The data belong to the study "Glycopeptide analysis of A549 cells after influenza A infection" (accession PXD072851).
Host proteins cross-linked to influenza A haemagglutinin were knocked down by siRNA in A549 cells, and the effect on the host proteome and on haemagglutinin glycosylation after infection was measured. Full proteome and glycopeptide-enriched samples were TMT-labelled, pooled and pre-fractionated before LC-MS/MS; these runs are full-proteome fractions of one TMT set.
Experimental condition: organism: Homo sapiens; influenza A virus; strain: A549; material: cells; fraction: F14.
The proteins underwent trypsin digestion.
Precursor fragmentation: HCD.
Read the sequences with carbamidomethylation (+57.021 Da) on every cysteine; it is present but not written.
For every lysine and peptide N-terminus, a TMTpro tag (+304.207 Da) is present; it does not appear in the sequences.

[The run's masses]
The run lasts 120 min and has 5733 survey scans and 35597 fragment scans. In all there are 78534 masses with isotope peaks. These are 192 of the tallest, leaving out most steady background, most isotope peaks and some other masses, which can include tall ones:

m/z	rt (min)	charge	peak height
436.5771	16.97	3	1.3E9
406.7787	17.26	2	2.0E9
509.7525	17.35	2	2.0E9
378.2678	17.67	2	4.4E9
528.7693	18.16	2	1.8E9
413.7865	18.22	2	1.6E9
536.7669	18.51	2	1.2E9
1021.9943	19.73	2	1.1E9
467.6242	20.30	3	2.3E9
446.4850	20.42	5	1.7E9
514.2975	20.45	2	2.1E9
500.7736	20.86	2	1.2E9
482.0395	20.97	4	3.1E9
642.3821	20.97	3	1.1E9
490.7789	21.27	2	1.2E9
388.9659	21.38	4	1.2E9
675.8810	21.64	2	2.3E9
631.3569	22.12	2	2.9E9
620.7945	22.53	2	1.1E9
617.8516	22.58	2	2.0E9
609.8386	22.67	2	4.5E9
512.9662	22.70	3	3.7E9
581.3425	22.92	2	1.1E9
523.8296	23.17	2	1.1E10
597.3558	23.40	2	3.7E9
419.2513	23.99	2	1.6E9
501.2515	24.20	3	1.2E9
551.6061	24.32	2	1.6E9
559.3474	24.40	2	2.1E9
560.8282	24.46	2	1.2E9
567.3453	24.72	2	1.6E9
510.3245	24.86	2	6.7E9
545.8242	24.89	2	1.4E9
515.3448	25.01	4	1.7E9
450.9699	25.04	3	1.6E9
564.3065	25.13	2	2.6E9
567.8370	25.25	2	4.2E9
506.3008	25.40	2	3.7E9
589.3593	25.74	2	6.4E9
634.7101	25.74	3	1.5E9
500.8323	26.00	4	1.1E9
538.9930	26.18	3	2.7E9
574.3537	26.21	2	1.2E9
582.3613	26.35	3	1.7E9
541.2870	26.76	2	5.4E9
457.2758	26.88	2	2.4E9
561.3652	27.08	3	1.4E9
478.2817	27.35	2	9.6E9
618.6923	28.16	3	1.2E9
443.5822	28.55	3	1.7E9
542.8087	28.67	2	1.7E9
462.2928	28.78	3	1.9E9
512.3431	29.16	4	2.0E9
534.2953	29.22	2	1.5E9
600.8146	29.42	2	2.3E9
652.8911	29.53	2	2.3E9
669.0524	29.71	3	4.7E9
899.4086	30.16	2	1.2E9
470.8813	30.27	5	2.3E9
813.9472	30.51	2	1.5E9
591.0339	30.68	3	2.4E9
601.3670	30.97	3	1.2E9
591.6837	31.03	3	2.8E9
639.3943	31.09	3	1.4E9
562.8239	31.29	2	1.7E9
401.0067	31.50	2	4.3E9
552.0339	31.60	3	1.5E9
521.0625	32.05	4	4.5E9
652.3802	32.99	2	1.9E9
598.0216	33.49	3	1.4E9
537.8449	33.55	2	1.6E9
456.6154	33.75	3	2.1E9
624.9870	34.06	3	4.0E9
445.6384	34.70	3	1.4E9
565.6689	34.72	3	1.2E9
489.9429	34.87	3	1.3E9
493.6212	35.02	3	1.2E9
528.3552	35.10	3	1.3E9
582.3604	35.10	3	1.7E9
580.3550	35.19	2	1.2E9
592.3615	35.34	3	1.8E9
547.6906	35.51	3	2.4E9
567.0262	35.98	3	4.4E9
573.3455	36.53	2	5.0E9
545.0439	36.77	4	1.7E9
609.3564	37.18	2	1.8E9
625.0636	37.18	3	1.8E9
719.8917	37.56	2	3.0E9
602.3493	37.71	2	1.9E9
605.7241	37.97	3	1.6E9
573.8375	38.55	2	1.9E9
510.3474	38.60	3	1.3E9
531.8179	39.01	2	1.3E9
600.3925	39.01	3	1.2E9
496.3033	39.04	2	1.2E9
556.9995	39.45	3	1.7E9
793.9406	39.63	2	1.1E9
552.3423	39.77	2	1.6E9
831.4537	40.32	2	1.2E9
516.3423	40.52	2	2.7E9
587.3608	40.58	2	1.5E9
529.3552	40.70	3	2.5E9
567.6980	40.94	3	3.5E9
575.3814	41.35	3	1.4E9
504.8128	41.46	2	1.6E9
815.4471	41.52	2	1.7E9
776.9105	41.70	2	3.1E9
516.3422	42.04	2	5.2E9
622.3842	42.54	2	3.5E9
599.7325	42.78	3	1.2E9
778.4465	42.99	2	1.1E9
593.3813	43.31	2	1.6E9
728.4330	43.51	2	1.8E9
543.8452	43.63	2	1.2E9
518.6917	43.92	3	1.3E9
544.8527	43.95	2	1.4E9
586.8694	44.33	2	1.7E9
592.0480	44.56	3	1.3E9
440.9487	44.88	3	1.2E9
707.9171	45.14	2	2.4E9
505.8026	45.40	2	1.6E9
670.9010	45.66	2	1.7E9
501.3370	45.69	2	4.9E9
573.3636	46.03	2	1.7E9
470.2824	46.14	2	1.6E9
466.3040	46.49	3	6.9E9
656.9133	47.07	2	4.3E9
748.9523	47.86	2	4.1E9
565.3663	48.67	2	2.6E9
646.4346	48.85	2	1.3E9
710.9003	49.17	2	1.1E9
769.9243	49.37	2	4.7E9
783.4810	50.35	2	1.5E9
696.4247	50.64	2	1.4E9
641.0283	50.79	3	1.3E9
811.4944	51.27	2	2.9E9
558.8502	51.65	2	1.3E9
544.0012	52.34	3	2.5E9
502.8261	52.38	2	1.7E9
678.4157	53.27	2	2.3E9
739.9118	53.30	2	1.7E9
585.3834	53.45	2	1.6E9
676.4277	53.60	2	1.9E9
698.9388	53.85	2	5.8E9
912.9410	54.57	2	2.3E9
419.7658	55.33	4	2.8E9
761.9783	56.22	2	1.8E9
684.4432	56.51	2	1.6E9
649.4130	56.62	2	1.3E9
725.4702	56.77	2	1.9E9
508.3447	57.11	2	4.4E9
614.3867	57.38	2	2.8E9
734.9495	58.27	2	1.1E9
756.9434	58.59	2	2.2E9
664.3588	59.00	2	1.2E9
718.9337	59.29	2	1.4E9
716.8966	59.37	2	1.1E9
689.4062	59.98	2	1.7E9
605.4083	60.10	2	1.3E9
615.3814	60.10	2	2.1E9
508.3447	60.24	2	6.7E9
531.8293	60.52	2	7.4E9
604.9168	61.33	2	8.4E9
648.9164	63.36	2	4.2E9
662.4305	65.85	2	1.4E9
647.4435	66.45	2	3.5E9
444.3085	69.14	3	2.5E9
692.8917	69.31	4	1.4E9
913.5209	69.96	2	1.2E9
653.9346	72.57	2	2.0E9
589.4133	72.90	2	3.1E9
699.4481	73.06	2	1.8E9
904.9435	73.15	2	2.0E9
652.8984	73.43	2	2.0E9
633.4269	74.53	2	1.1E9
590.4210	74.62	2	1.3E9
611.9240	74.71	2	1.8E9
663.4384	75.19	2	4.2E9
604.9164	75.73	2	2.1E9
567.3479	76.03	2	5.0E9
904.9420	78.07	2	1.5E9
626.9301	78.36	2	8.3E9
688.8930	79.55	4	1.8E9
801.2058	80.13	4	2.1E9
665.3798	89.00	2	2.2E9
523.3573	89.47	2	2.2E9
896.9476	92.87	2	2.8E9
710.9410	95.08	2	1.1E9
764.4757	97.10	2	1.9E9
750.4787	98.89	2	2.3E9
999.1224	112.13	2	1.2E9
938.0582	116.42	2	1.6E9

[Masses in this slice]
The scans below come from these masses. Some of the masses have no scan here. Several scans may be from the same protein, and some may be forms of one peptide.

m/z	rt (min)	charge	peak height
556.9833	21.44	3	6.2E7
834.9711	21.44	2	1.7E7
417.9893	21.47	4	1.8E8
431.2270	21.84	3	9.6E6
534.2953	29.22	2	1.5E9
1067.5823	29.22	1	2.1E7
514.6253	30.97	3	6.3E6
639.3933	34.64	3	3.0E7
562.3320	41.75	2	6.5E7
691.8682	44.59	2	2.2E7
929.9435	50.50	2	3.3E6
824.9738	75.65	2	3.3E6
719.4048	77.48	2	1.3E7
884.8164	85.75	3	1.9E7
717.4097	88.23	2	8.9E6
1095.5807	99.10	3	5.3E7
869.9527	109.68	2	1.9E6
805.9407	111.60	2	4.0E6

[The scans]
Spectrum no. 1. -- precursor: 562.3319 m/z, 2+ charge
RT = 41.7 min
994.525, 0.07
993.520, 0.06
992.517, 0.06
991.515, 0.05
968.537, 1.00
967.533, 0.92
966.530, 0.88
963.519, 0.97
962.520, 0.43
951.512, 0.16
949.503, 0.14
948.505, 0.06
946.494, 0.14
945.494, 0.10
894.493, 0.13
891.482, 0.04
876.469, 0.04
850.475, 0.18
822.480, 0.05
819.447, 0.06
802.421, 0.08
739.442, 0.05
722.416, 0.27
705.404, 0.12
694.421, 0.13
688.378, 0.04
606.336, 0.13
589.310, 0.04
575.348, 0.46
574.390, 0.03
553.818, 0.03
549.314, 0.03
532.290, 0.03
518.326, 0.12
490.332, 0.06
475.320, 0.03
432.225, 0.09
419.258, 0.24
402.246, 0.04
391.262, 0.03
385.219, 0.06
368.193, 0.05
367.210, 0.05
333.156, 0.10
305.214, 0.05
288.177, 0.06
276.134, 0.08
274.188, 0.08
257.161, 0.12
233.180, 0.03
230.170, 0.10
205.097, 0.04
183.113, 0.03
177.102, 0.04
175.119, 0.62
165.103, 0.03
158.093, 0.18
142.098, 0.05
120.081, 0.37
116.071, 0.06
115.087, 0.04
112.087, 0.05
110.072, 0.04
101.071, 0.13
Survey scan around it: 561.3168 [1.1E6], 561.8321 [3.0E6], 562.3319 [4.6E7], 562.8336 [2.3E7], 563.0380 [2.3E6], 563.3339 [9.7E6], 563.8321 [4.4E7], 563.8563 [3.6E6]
Best match: NVGFQVR, probability 99%
Matched peaks:
101.071 → immonium Q
112.087 → immonium R-NH3
120.081 → immonium F
158.093 → y1-NH3
175.119 → y1
257.161 → y2-NH3
274.188 → y2
305.214 → cleaved tag
333.156 → internal GFQ
385.219 → y3-NH3
391.262 → a1
402.246 → y3
419.258 → b1
432.225 → internal VGFQ
490.332 → a2
518.326 → b2
532.290 → y4-NH3
549.314 → y4
553.818 → precursor-NH3++
575.348 → b3
589.310 → y5-NH3
606.336 → y5
688.378 → y6-NH3
694.421 → a4
705.404 → y6
722.416 → b4
822.480 → a5
850.475 → b5

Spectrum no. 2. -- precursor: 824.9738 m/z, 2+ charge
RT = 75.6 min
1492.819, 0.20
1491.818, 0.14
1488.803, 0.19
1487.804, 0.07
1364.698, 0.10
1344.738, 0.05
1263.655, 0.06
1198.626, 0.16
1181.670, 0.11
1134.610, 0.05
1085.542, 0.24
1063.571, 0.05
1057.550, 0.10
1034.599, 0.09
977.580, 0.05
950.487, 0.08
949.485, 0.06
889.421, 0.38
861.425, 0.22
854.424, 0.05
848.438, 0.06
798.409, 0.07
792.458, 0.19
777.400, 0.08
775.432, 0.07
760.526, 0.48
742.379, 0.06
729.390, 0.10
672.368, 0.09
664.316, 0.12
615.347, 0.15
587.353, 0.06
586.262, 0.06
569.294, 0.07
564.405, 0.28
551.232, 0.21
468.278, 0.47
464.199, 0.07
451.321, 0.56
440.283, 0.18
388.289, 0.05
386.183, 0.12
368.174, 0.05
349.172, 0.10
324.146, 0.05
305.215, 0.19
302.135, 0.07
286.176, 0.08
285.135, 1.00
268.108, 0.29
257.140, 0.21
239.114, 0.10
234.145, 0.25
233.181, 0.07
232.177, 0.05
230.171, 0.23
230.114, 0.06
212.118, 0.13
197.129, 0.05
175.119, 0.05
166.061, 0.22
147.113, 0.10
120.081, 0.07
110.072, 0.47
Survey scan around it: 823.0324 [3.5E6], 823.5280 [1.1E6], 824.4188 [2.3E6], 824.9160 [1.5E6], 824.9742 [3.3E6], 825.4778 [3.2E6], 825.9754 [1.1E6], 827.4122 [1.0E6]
Best match: YFGGCPVIK, probability 99%
Matched peaks:
120.081 → immonium F
305.215 → cleaved tag
440.283 → a1
451.321 → y1
468.278 → b1
564.405 → y2
587.353 → a2
615.347 → b2
672.368 → b3
729.390 → b4
760.526 → y4
861.425 → a5
889.421 → b5
977.580 → y6
1034.599 → y7
1057.550 → a7
1085.542 → b7
1181.670 → y8
1198.626 → b8

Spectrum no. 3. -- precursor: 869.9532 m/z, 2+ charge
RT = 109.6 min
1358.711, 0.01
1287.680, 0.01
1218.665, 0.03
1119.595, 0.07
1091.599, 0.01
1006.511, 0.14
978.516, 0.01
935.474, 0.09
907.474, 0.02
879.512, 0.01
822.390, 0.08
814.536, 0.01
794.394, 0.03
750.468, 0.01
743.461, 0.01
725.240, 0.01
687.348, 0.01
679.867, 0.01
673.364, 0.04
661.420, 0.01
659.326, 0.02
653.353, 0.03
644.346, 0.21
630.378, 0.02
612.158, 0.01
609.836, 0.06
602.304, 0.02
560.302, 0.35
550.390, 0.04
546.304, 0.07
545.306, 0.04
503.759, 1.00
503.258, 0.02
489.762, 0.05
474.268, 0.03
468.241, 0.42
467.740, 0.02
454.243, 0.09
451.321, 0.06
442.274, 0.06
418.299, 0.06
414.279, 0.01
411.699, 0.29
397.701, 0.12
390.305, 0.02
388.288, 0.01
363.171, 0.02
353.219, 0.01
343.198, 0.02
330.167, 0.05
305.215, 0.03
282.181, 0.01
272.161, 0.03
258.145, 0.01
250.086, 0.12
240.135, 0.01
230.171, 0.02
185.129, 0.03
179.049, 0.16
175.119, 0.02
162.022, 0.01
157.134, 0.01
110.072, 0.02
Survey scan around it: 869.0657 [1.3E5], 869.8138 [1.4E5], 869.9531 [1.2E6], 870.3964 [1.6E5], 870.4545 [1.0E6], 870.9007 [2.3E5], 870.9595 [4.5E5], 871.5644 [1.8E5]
Best match: HCGYLALVSALAC, probability 99%
Matched peaks:
110.072 → immonium H
157.134 → internal LA-CO
179.049 → y1
185.129 → internal LA
240.135 → internal VSA-H2O
250.086 → y2
258.145 → internal VSA
272.161 → internal SAL
305.215 → cleaved tag
343.198 → internal SALA
363.171 → y3
414.279 → a1
442.274 → b1
503.759 → b6++
560.302 → b7++
602.304 → b2
609.836 → b8++
644.346 → b9-H2O++
653.353 → b9++
659.326 → b3
679.867 → b10-H2O++
794.394 → a4
822.390 → b4
907.474 → a5
935.474 → b5
978.516 → a6
1006.511 → b6
1091.599 → a7
1119.595 → b7
1218.665 → b8
1287.680 → b9-H2O
1358.711 → b10-H2O

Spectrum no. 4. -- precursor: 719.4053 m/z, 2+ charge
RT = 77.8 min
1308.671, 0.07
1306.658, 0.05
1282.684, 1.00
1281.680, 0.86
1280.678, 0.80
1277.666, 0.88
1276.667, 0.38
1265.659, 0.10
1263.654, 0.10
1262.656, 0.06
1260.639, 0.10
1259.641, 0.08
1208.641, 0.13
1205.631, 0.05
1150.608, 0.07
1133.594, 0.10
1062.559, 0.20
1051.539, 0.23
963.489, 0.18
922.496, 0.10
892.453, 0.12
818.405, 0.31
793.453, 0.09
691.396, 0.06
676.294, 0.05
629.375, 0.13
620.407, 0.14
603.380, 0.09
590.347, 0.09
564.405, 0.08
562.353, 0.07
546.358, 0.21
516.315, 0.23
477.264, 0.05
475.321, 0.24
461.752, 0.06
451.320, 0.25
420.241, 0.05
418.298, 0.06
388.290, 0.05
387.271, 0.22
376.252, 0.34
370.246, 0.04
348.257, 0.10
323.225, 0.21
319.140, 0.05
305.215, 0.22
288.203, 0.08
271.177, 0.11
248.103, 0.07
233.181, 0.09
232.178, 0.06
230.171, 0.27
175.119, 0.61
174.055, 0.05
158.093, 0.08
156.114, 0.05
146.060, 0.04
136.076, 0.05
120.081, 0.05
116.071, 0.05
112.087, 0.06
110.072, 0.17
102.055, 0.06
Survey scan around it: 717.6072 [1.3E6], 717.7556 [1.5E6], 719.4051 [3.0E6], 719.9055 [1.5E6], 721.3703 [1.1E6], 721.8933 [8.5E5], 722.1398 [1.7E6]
Best match: AVAGW(kyn)EEVLR, probability 90%
Matched peaks:
102.055 → immonium E
112.087 → immonium R-NH3
158.093 → y1-NH3
175.119 → y1
271.177 → y2-NH3
288.203 → y2
305.215 → cleaved tag
319.140 → internal AGW(kyn)
348.257 → a1
370.246 → y3-NH3
376.252 → b1
387.271 → y3
475.321 → b2
516.315 → y4
546.358 → b3
603.380 → b4
793.453 → b5
818.405 → y6-NH3
892.453 → y7
922.496 → b6
963.489 → y8
1051.539 → b7
1062.559 → y9
1150.608 → b8

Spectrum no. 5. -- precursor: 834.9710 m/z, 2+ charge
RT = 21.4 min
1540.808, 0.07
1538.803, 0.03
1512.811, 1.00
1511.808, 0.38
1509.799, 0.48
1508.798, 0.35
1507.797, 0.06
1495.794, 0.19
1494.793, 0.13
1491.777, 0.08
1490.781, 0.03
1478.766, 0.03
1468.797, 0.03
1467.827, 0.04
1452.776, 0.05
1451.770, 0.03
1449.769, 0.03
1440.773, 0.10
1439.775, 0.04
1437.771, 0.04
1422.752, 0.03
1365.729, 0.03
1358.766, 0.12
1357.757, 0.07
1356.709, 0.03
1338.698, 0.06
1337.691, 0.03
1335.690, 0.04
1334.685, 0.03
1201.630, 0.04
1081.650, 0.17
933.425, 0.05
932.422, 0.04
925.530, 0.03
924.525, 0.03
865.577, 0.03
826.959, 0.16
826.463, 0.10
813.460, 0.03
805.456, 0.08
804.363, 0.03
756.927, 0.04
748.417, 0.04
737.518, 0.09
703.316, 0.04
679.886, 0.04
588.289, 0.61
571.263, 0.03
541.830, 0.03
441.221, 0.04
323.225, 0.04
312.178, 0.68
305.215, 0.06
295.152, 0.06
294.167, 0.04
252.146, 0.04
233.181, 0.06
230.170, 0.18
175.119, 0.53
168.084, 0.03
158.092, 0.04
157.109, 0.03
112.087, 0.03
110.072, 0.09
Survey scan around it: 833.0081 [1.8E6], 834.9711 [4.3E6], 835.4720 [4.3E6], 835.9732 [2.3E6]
Best match: KQTDFEHR, probability 99%
Matched peaks:
110.072 → immonium H
112.087 → immonium R-NH3
157.109 → y1-H2O
158.092 → y1-NH3
175.119 → y1
294.167 → y2-H2O
295.152 → y2-NH3
305.215 → cleaved tag
312.178 → y2
441.221 → y3
571.263 → y4-NH3
588.289 → y4
703.316 → y5
737.518 → b1
804.363 → y6
826.463 → precursor-NH3++
826.959 → precursor-NH3++ isotope
865.577 → b2
932.422 → y7
933.425 → y7 isotope
1081.650 → b4
1357.757 → b6
1358.766 → b6 isotope

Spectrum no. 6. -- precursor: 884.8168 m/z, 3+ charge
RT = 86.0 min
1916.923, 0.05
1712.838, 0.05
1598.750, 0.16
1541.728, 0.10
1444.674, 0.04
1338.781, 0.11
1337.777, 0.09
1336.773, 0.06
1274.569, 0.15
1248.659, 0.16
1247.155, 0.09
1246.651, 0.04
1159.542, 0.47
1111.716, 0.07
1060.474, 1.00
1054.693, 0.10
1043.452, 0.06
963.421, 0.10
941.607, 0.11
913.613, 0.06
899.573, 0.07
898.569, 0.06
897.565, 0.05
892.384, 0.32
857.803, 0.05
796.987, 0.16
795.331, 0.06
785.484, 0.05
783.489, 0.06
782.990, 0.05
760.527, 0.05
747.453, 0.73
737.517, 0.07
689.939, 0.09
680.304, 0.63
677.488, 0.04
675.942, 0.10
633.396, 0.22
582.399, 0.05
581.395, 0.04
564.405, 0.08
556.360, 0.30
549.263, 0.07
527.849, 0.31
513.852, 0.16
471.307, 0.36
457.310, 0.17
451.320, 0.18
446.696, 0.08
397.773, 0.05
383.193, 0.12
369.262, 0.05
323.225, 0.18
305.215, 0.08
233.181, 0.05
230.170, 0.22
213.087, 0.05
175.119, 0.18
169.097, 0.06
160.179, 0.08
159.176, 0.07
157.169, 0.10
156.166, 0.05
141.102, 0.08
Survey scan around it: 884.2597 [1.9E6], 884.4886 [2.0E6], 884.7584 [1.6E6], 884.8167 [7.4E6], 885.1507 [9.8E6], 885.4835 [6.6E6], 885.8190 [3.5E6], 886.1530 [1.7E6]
Best match: KGFIGPGIDVPAPDMSTGER, probability 99%
Matched peaks:
141.102 → internal PA-CO
169.097 → internal PA
175.119 → y1
213.087 → internal PD
305.215 → cleaved tag
369.262 → b1++
383.193 → internal PGID
397.773 → b2++
446.696 → y8++
471.307 → b3++
527.849 → b4++
549.263 → y5
556.360 → b5++
633.396 → b7++
680.304 → y6
689.939 → b8++
737.517 → b1
747.453 → b9++
795.331 → y7
796.987 → b10++
892.384 → y8
913.613 → a3
941.607 → b3
963.421 → y9
1043.452 → y10-NH3
1054.693 → b4
1060.474 → y10
1111.716 → b5
1159.542 → y11
1274.569 → y12
1444.674 → y14
1541.728 → y15
1598.750 → y16

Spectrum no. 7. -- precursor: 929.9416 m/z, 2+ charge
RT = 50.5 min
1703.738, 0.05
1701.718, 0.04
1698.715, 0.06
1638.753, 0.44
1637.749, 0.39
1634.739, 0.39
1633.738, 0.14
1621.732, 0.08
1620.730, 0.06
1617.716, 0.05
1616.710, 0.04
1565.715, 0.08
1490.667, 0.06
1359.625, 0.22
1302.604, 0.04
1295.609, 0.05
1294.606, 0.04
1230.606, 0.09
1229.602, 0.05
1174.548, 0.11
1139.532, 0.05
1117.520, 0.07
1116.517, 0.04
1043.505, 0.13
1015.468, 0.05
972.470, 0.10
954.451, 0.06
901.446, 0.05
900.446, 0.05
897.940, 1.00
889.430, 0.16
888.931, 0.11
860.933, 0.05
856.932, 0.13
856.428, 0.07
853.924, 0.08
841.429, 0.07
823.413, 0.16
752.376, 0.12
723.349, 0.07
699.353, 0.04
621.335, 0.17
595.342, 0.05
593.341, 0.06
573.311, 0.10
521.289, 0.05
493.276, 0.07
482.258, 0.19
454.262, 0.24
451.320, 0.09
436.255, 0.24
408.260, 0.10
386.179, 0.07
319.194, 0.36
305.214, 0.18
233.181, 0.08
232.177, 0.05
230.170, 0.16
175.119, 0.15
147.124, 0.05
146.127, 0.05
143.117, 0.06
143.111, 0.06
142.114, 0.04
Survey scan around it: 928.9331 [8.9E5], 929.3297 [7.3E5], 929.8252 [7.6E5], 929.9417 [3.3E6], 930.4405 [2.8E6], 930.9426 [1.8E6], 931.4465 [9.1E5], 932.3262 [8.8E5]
Best match: MGQMAMGGAM(ox)GINNR, probability 65%; MGQMAM(ox)GGAMGINNR, probability 35%
Matched peaks (first sequence):
175.119 → y1
305.214 → cleaved tag
386.179 → y3-NH3
408.260 → a1
436.255 → b1
493.276 → b2
573.311 → y5
593.341 → a3
621.335 → b3
752.376 → b4
823.413 → b5
841.429 → y9-CH4SO
897.940 → precursor-CH4SO++
954.451 → b6
972.470 → y10-CH4SO
1043.505 → y11-CH4SO
1139.532 → b9
1174.548 → y12-CH4SO
1302.604 → y13-CH4SO
1359.625 → y14-CH4SO

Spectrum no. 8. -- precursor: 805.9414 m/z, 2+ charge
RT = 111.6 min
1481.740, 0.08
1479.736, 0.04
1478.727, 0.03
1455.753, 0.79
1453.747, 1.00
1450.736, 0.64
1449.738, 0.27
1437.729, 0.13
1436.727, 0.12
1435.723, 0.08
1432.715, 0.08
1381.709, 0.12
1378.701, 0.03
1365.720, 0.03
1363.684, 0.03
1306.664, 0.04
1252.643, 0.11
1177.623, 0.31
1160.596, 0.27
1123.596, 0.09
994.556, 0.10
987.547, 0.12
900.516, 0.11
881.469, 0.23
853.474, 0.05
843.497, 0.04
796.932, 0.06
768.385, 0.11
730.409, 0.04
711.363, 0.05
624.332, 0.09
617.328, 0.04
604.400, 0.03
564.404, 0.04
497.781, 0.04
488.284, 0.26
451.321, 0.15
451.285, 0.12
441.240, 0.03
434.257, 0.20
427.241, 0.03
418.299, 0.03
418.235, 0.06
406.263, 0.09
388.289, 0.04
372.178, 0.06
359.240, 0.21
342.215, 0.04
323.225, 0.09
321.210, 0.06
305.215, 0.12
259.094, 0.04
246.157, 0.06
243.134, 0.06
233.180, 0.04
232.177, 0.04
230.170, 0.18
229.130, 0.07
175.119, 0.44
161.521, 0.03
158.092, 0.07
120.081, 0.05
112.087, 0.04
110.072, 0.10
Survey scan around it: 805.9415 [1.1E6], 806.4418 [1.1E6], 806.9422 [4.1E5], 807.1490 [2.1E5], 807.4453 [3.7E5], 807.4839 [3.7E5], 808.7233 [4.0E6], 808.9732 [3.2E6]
Best match: EW(kyn)SGLLEELAR, probability 90%
Matched peaks:
112.087 → immonium R-NH3
158.092 → y1-NH3
175.119 → y1
229.130 → y2-NH3
246.157 → y2
305.215 → cleaved tag
342.215 → y3-NH3
359.240 → y3
372.178 → internal LEE
406.263 → a1
434.257 → b1
488.284 → y4
617.328 → y5
624.332 → b2
711.363 → b3
730.409 → y6
768.385 → b4
796.932 → precursor-H2O++
843.497 → y7
853.474 → a5
881.469 → b5
900.516 → y8
987.547 → y9
994.556 → b6
1123.596 → b7
1160.596 → y10-NH3
1177.623 → y10
1252.643 → b8
1365.720 → b9

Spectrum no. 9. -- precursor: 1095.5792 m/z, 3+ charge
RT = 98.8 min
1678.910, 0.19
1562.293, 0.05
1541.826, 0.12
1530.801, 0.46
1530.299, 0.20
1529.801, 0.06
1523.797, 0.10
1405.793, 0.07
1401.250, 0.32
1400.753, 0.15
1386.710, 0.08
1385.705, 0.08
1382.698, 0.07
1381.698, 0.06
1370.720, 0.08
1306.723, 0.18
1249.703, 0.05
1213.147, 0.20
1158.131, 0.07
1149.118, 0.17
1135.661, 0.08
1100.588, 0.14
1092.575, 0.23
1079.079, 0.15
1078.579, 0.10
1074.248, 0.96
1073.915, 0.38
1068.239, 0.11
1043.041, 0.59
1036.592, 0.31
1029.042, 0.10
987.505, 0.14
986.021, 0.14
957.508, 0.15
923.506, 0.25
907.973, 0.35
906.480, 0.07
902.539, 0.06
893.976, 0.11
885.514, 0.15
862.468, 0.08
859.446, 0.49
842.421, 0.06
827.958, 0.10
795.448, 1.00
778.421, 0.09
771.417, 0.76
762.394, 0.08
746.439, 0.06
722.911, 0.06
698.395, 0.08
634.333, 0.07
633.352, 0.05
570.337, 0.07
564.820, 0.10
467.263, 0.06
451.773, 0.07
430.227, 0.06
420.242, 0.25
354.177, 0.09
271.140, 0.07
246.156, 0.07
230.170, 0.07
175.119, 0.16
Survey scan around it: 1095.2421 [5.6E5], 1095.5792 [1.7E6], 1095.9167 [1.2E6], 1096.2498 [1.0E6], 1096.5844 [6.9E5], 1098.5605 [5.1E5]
Best match: no peptide assigned
Seems to contain ions of: DVNLRPEQLGDICVGNVLQPGAGAIM(ox)AR/3 at m/z 1095.25, with y1 175.119, y2 246.156, b3 633.352, y6 634.333, b4 746.439, y8 762.394, y9 859.446, b5 902.539, y10 987.505, y11 1100.588, y14 1370.720, b11 1541.826

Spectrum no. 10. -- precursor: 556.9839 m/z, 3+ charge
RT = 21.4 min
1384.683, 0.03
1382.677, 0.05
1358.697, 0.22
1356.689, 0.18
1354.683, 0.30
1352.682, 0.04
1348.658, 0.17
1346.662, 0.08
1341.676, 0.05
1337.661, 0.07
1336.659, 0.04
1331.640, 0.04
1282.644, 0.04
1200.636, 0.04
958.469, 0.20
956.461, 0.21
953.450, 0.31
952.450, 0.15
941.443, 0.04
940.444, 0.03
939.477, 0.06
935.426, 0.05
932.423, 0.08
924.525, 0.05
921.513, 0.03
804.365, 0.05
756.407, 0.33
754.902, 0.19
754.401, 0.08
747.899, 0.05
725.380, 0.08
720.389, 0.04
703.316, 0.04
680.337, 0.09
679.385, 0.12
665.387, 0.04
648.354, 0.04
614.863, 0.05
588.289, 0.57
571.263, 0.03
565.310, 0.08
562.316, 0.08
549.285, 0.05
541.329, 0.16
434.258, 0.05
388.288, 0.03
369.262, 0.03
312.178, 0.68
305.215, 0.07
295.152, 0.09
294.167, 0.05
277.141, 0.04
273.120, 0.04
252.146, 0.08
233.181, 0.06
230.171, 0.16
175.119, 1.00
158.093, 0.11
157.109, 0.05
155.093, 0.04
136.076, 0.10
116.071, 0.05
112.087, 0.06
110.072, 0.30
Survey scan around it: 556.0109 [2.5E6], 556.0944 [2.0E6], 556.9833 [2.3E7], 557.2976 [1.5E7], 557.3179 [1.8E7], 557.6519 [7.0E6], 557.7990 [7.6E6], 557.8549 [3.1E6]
Same neutral mass as scan 5, in a different charge state and at about the same time. Shared peaks include scan 5's y1, y2, y4, y5, y6 and y7.
Best match: KQTDFEHR, probability 99%
Matched peaks:
110.072 → immonium H
112.087 → immonium R-NH3
157.109 → y1-H2O
158.093 → y1-NH3
175.119 → y1
294.167 → y2-H2O
295.152 → y2-NH3
305.215 → cleaved tag
312.178 → y2
369.262 → b1++
541.329 → b4++
571.263 → y4-NH3
588.289 → y4
614.863 → b5++
679.385 → b6++
703.316 → y5
804.365 → y6
932.423 → y7

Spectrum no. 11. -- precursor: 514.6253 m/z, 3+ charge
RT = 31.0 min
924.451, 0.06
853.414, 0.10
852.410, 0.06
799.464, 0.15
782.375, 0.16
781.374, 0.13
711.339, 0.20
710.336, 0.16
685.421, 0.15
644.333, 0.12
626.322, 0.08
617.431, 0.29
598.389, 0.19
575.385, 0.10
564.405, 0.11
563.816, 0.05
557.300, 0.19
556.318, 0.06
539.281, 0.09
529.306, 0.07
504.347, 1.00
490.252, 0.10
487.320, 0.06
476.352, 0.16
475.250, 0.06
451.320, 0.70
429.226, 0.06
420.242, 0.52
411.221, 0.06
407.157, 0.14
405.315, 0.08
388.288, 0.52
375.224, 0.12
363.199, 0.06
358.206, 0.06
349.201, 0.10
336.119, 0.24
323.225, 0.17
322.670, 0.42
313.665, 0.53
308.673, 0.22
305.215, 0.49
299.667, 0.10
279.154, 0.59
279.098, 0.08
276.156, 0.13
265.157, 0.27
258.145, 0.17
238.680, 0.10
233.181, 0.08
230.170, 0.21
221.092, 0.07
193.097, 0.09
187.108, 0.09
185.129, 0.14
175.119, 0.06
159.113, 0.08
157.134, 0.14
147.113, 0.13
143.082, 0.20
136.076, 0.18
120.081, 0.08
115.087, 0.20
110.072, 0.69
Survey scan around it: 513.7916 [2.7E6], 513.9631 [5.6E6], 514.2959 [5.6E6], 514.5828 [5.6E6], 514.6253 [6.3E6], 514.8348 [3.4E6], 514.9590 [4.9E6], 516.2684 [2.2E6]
Best match: DHSVNSFK, probability 99%
Matched peaks:
110.072 → immonium H
120.081 → immonium F
279.154 → b2++
305.215 → cleaved tag
313.665 → b3-H2O++
322.670 → b3++
363.199 → b4-H2O++
420.242 → b1
429.226 → b5++
451.320 → y1
529.306 → a2
557.300 → b2
598.389 → y2
626.322 → b3-H2O
644.333 → b3
685.421 → y3
799.464 → y4

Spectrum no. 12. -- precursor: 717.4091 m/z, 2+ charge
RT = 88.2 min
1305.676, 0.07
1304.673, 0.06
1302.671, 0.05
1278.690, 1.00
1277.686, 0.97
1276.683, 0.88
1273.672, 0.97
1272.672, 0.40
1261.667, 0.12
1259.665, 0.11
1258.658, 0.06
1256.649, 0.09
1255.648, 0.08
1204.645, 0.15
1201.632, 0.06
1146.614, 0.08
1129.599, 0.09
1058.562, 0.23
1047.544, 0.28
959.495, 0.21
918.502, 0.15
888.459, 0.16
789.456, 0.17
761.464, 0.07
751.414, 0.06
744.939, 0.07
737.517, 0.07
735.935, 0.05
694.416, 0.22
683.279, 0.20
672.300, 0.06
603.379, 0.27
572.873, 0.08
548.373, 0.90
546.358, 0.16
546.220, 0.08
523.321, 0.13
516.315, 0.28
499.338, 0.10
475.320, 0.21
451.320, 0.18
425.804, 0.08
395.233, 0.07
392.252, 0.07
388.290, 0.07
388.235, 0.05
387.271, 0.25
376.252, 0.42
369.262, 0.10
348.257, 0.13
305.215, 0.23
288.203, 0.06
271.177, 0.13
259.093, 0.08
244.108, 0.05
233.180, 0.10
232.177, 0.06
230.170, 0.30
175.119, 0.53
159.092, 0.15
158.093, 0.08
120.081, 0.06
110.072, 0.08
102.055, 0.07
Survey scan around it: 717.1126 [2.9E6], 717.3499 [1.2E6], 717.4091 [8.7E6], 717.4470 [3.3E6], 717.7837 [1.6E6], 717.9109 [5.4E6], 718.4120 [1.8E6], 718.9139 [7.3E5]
Compared with scan 4, this peptide measures about 3.99 Da lighter. Shared peaks include scan 4's b1, b2, b3, b4, y1, y2, y3 and y4. Shifted by that mass: that scan's b5 to 789.456, b6 to 918.502, b7 to 1047.544, b8 to 1146.614, y7 to 888.459.
Best match: AVAGWEEVLR, probability 99%
Matched peaks:
102.055 → immonium E
158.093 → y1-NH3
159.092 → immonium W
175.119 → y1
271.177 → y2-NH3
288.203 → y2
305.215 → cleaved tag
348.257 → a1
369.262 → y3-H2O
376.252 → b1
387.271 → y3
475.320 → b2
516.315 → y4
546.358 → b3
603.379 → b4
761.464 → a5
789.456 → b5
888.459 → y7
918.502 → b6
959.495 → y8
1047.544 → b7
1058.562 → y9
1146.614 → b8

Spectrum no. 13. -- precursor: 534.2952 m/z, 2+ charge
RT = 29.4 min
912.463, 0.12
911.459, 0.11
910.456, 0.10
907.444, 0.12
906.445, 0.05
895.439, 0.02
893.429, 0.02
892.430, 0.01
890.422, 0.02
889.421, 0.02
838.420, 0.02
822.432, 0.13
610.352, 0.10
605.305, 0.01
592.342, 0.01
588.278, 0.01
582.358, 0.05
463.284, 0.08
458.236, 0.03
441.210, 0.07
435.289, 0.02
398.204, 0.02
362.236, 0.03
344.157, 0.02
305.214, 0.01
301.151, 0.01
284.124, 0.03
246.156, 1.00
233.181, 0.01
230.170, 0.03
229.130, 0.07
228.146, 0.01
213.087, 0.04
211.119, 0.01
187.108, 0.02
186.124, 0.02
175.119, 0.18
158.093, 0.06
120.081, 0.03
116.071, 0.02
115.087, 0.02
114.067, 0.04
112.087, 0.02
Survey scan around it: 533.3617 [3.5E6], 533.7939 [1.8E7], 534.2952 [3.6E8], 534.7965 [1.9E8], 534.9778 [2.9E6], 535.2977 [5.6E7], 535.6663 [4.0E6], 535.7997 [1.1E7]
Best match: GTFPDAR, probability 98%
Matched peaks:
112.087 → immonium R-NH3
120.081 → immonium F
158.093 → y1-NH3
175.119 → y1
213.087 → internal PD
228.146 → y2-H2O
229.130 → y2-NH3
246.156 → y2
284.124 → internal PDA
305.214 → cleaved tag
344.157 → y3-NH3
362.236 → b1
435.289 → a2
441.210 → y4-NH3
458.236 → y4
463.284 → b2
582.358 → a3
588.278 → y5-NH3
592.342 → b3-H2O
605.305 → y5
610.352 → b3
822.432 → b5

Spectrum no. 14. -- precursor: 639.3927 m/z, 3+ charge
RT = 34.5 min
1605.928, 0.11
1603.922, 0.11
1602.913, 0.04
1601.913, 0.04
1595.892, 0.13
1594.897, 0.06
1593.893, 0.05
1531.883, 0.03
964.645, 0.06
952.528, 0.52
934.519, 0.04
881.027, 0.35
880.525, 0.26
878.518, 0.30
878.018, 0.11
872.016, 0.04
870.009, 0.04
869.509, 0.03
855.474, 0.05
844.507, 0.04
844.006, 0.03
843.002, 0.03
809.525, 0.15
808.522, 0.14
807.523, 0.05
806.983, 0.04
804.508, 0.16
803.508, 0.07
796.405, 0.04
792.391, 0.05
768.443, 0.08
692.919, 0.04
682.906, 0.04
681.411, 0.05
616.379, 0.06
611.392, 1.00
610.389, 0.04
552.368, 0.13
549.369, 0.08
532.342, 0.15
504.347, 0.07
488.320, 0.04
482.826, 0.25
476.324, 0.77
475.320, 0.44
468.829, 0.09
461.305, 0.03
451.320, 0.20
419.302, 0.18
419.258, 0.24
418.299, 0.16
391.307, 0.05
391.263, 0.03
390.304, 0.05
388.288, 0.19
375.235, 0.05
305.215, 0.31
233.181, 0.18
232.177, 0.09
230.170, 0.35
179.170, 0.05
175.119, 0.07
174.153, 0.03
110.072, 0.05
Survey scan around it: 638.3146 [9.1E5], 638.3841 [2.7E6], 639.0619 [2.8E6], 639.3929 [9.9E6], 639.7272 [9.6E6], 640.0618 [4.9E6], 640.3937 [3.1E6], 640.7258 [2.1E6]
Best match: NLKPSSETK, probability 99%
Matched peaks:
305.215 → cleaved tag
391.263 → a1
419.258 → b1
451.320 → y1
482.826 → b3++
504.347 → a2
532.342 → b2
552.368 → y2
681.411 → y3
682.906 → b7++
692.919 → y7++
768.443 → y4
855.474 → y5
934.519 → y6-H2O
952.528 → y6
964.645 → b3

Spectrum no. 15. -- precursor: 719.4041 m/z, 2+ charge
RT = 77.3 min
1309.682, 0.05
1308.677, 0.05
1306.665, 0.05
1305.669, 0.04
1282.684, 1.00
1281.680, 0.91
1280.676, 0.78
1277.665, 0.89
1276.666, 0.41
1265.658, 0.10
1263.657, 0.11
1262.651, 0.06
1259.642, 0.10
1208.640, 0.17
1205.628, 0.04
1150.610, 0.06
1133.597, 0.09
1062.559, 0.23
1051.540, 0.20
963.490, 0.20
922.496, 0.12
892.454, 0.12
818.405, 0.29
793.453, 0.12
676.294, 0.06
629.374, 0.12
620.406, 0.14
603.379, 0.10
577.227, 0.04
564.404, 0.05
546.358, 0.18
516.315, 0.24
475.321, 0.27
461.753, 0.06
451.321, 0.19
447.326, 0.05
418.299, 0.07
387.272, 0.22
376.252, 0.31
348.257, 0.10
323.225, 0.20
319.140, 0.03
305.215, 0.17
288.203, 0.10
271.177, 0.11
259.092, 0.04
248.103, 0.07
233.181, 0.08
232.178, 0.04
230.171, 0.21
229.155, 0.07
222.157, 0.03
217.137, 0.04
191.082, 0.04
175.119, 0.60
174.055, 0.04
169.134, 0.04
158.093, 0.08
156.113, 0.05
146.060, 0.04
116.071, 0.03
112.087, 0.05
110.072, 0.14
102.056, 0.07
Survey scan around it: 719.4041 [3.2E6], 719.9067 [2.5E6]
Same precursor as scan 4. Shared peaks include scan 4's b8, y1, y2, y3, y4, y7, y8 and y9.
Best match: AVAGW(kyn)EEVLR, probability 90%
Matched peaks:
102.056 → immonium E
112.087 → immonium R-NH3
158.093 → y1-NH3
175.119 → y1
271.177 → y2-NH3
288.203 → y2
305.215 → cleaved tag
319.140 → internal AGW(kyn)
348.257 → a1
376.252 → b1
387.272 → y3
447.326 → a2
475.321 → b2
516.315 → y4
546.358 → b3
603.379 → b4
793.453 → b5
818.405 → y6-NH3
892.454 → y7
922.496 → b6
963.490 → y8
1051.540 → b7
1062.559 → y9
1150.610 → b8

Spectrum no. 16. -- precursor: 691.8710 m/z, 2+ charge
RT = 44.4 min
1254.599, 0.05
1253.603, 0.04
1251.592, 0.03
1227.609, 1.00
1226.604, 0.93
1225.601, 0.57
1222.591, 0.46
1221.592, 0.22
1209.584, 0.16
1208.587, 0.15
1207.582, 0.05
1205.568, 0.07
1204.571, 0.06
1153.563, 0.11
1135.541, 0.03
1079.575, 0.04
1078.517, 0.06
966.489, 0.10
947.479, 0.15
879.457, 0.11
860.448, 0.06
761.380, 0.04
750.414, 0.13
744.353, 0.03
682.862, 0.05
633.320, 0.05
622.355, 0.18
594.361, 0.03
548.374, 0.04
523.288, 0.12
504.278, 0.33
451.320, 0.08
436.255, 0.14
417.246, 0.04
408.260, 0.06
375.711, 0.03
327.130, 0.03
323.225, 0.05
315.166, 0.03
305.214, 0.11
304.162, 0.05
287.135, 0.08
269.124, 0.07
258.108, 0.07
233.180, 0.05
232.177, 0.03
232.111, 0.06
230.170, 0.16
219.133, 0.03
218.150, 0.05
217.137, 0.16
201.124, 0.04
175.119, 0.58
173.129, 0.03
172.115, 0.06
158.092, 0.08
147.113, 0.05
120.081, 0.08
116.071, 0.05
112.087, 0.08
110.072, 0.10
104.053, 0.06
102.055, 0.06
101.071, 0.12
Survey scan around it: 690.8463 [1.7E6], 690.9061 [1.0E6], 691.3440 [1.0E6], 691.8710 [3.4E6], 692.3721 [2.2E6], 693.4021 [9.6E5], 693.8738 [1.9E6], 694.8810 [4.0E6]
Best match: MSVQESLER, probability 99%
Matched peaks:
101.071 → immonium Q
102.055 → immonium E
104.053 → immonium M
112.087 → immonium R-NH3
158.092 → y1-NH3
175.119 → y1
287.135 → y2-NH3
304.162 → y2
305.214 → cleaved tag
315.166 → internal SVQ
408.260 → a1
417.246 → y3
436.255 → b1
504.278 → y4
523.288 → b2
594.361 → a3
622.355 → b3
633.320 → y5
682.862 → precursor-H2O++
744.353 → y6-NH3
750.414 → b4
761.380 → y6
860.448 → y7
879.457 → b5
947.479 → y8
966.489 → b6
1079.575 → b7

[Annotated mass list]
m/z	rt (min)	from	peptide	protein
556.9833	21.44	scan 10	KQTDFEHR	PFKP
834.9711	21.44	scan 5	KQTDFEHR	PFKP
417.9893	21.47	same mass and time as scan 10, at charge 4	KQTDFEHR	PFKP
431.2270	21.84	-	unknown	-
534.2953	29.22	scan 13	GTFPDAR	NONO
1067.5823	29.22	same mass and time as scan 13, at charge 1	GTFPDAR	NONO
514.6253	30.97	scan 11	DHSVNSFK	WASHC2C
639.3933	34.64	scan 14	NLKPSSETK	WASHC2C (or a close relative)
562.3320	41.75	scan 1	NVGFQVR	DHX30
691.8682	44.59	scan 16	MSVQESLER	GLUD1
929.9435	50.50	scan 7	MGQMAMGGAM(ox)GINNR (site uncertain)	NONO
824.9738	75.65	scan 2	YFGGCPVIK	DHX30
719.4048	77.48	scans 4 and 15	AVAGW(kyn)EEVLR	DHX30
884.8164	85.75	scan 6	KGFIGPGIDVPAPDMSTGER	GLUD1
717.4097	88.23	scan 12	AVAGWEEVLR	DHX30
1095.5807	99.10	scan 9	unknown	-
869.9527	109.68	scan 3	HCGYLALVSALAC	PFKP
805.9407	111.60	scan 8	EW(kyn)SGLLEELAR	PFKP

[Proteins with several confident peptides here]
- Scans 1, 2, 4, 12 and 15: 3 peptides of ATP-dependent RNA helicase DHX30 (DHX30, Q7L2E3). These scans cover residues 514-520, 602-610 and 942-951 of its 1194 residues.
- Scans 3, 5, 8 and 10: 3 peptides of ATP-dependent 6-phosphofructokinase, platelet type (PFKP, Q01813). These scans cover residues 140-150, 220-232 and 737-744 of its 784 residues.
- Scans 6 and 16: 2 peptides of Glutamate dehydrogenase 1, mitochondrial (GLUD1, P00367). These scans cover residues 212-231 and 468-476 of its 558 residues.
- Scans 7 and 13: 2 peptides of Non-POU domain-containing octamer-binding protein (NONO, Q15233). These scans cover residues 372-378 and 384-398 of its 471 residues.
- Scans 11 and 14: 2 peptides of WASH complex subunit 2C (WASHC2C, Q9Y4E1). These scans cover residues 524-532 and 907-914 of its 1341 residues. 1 of the peptides could also come from a close relative.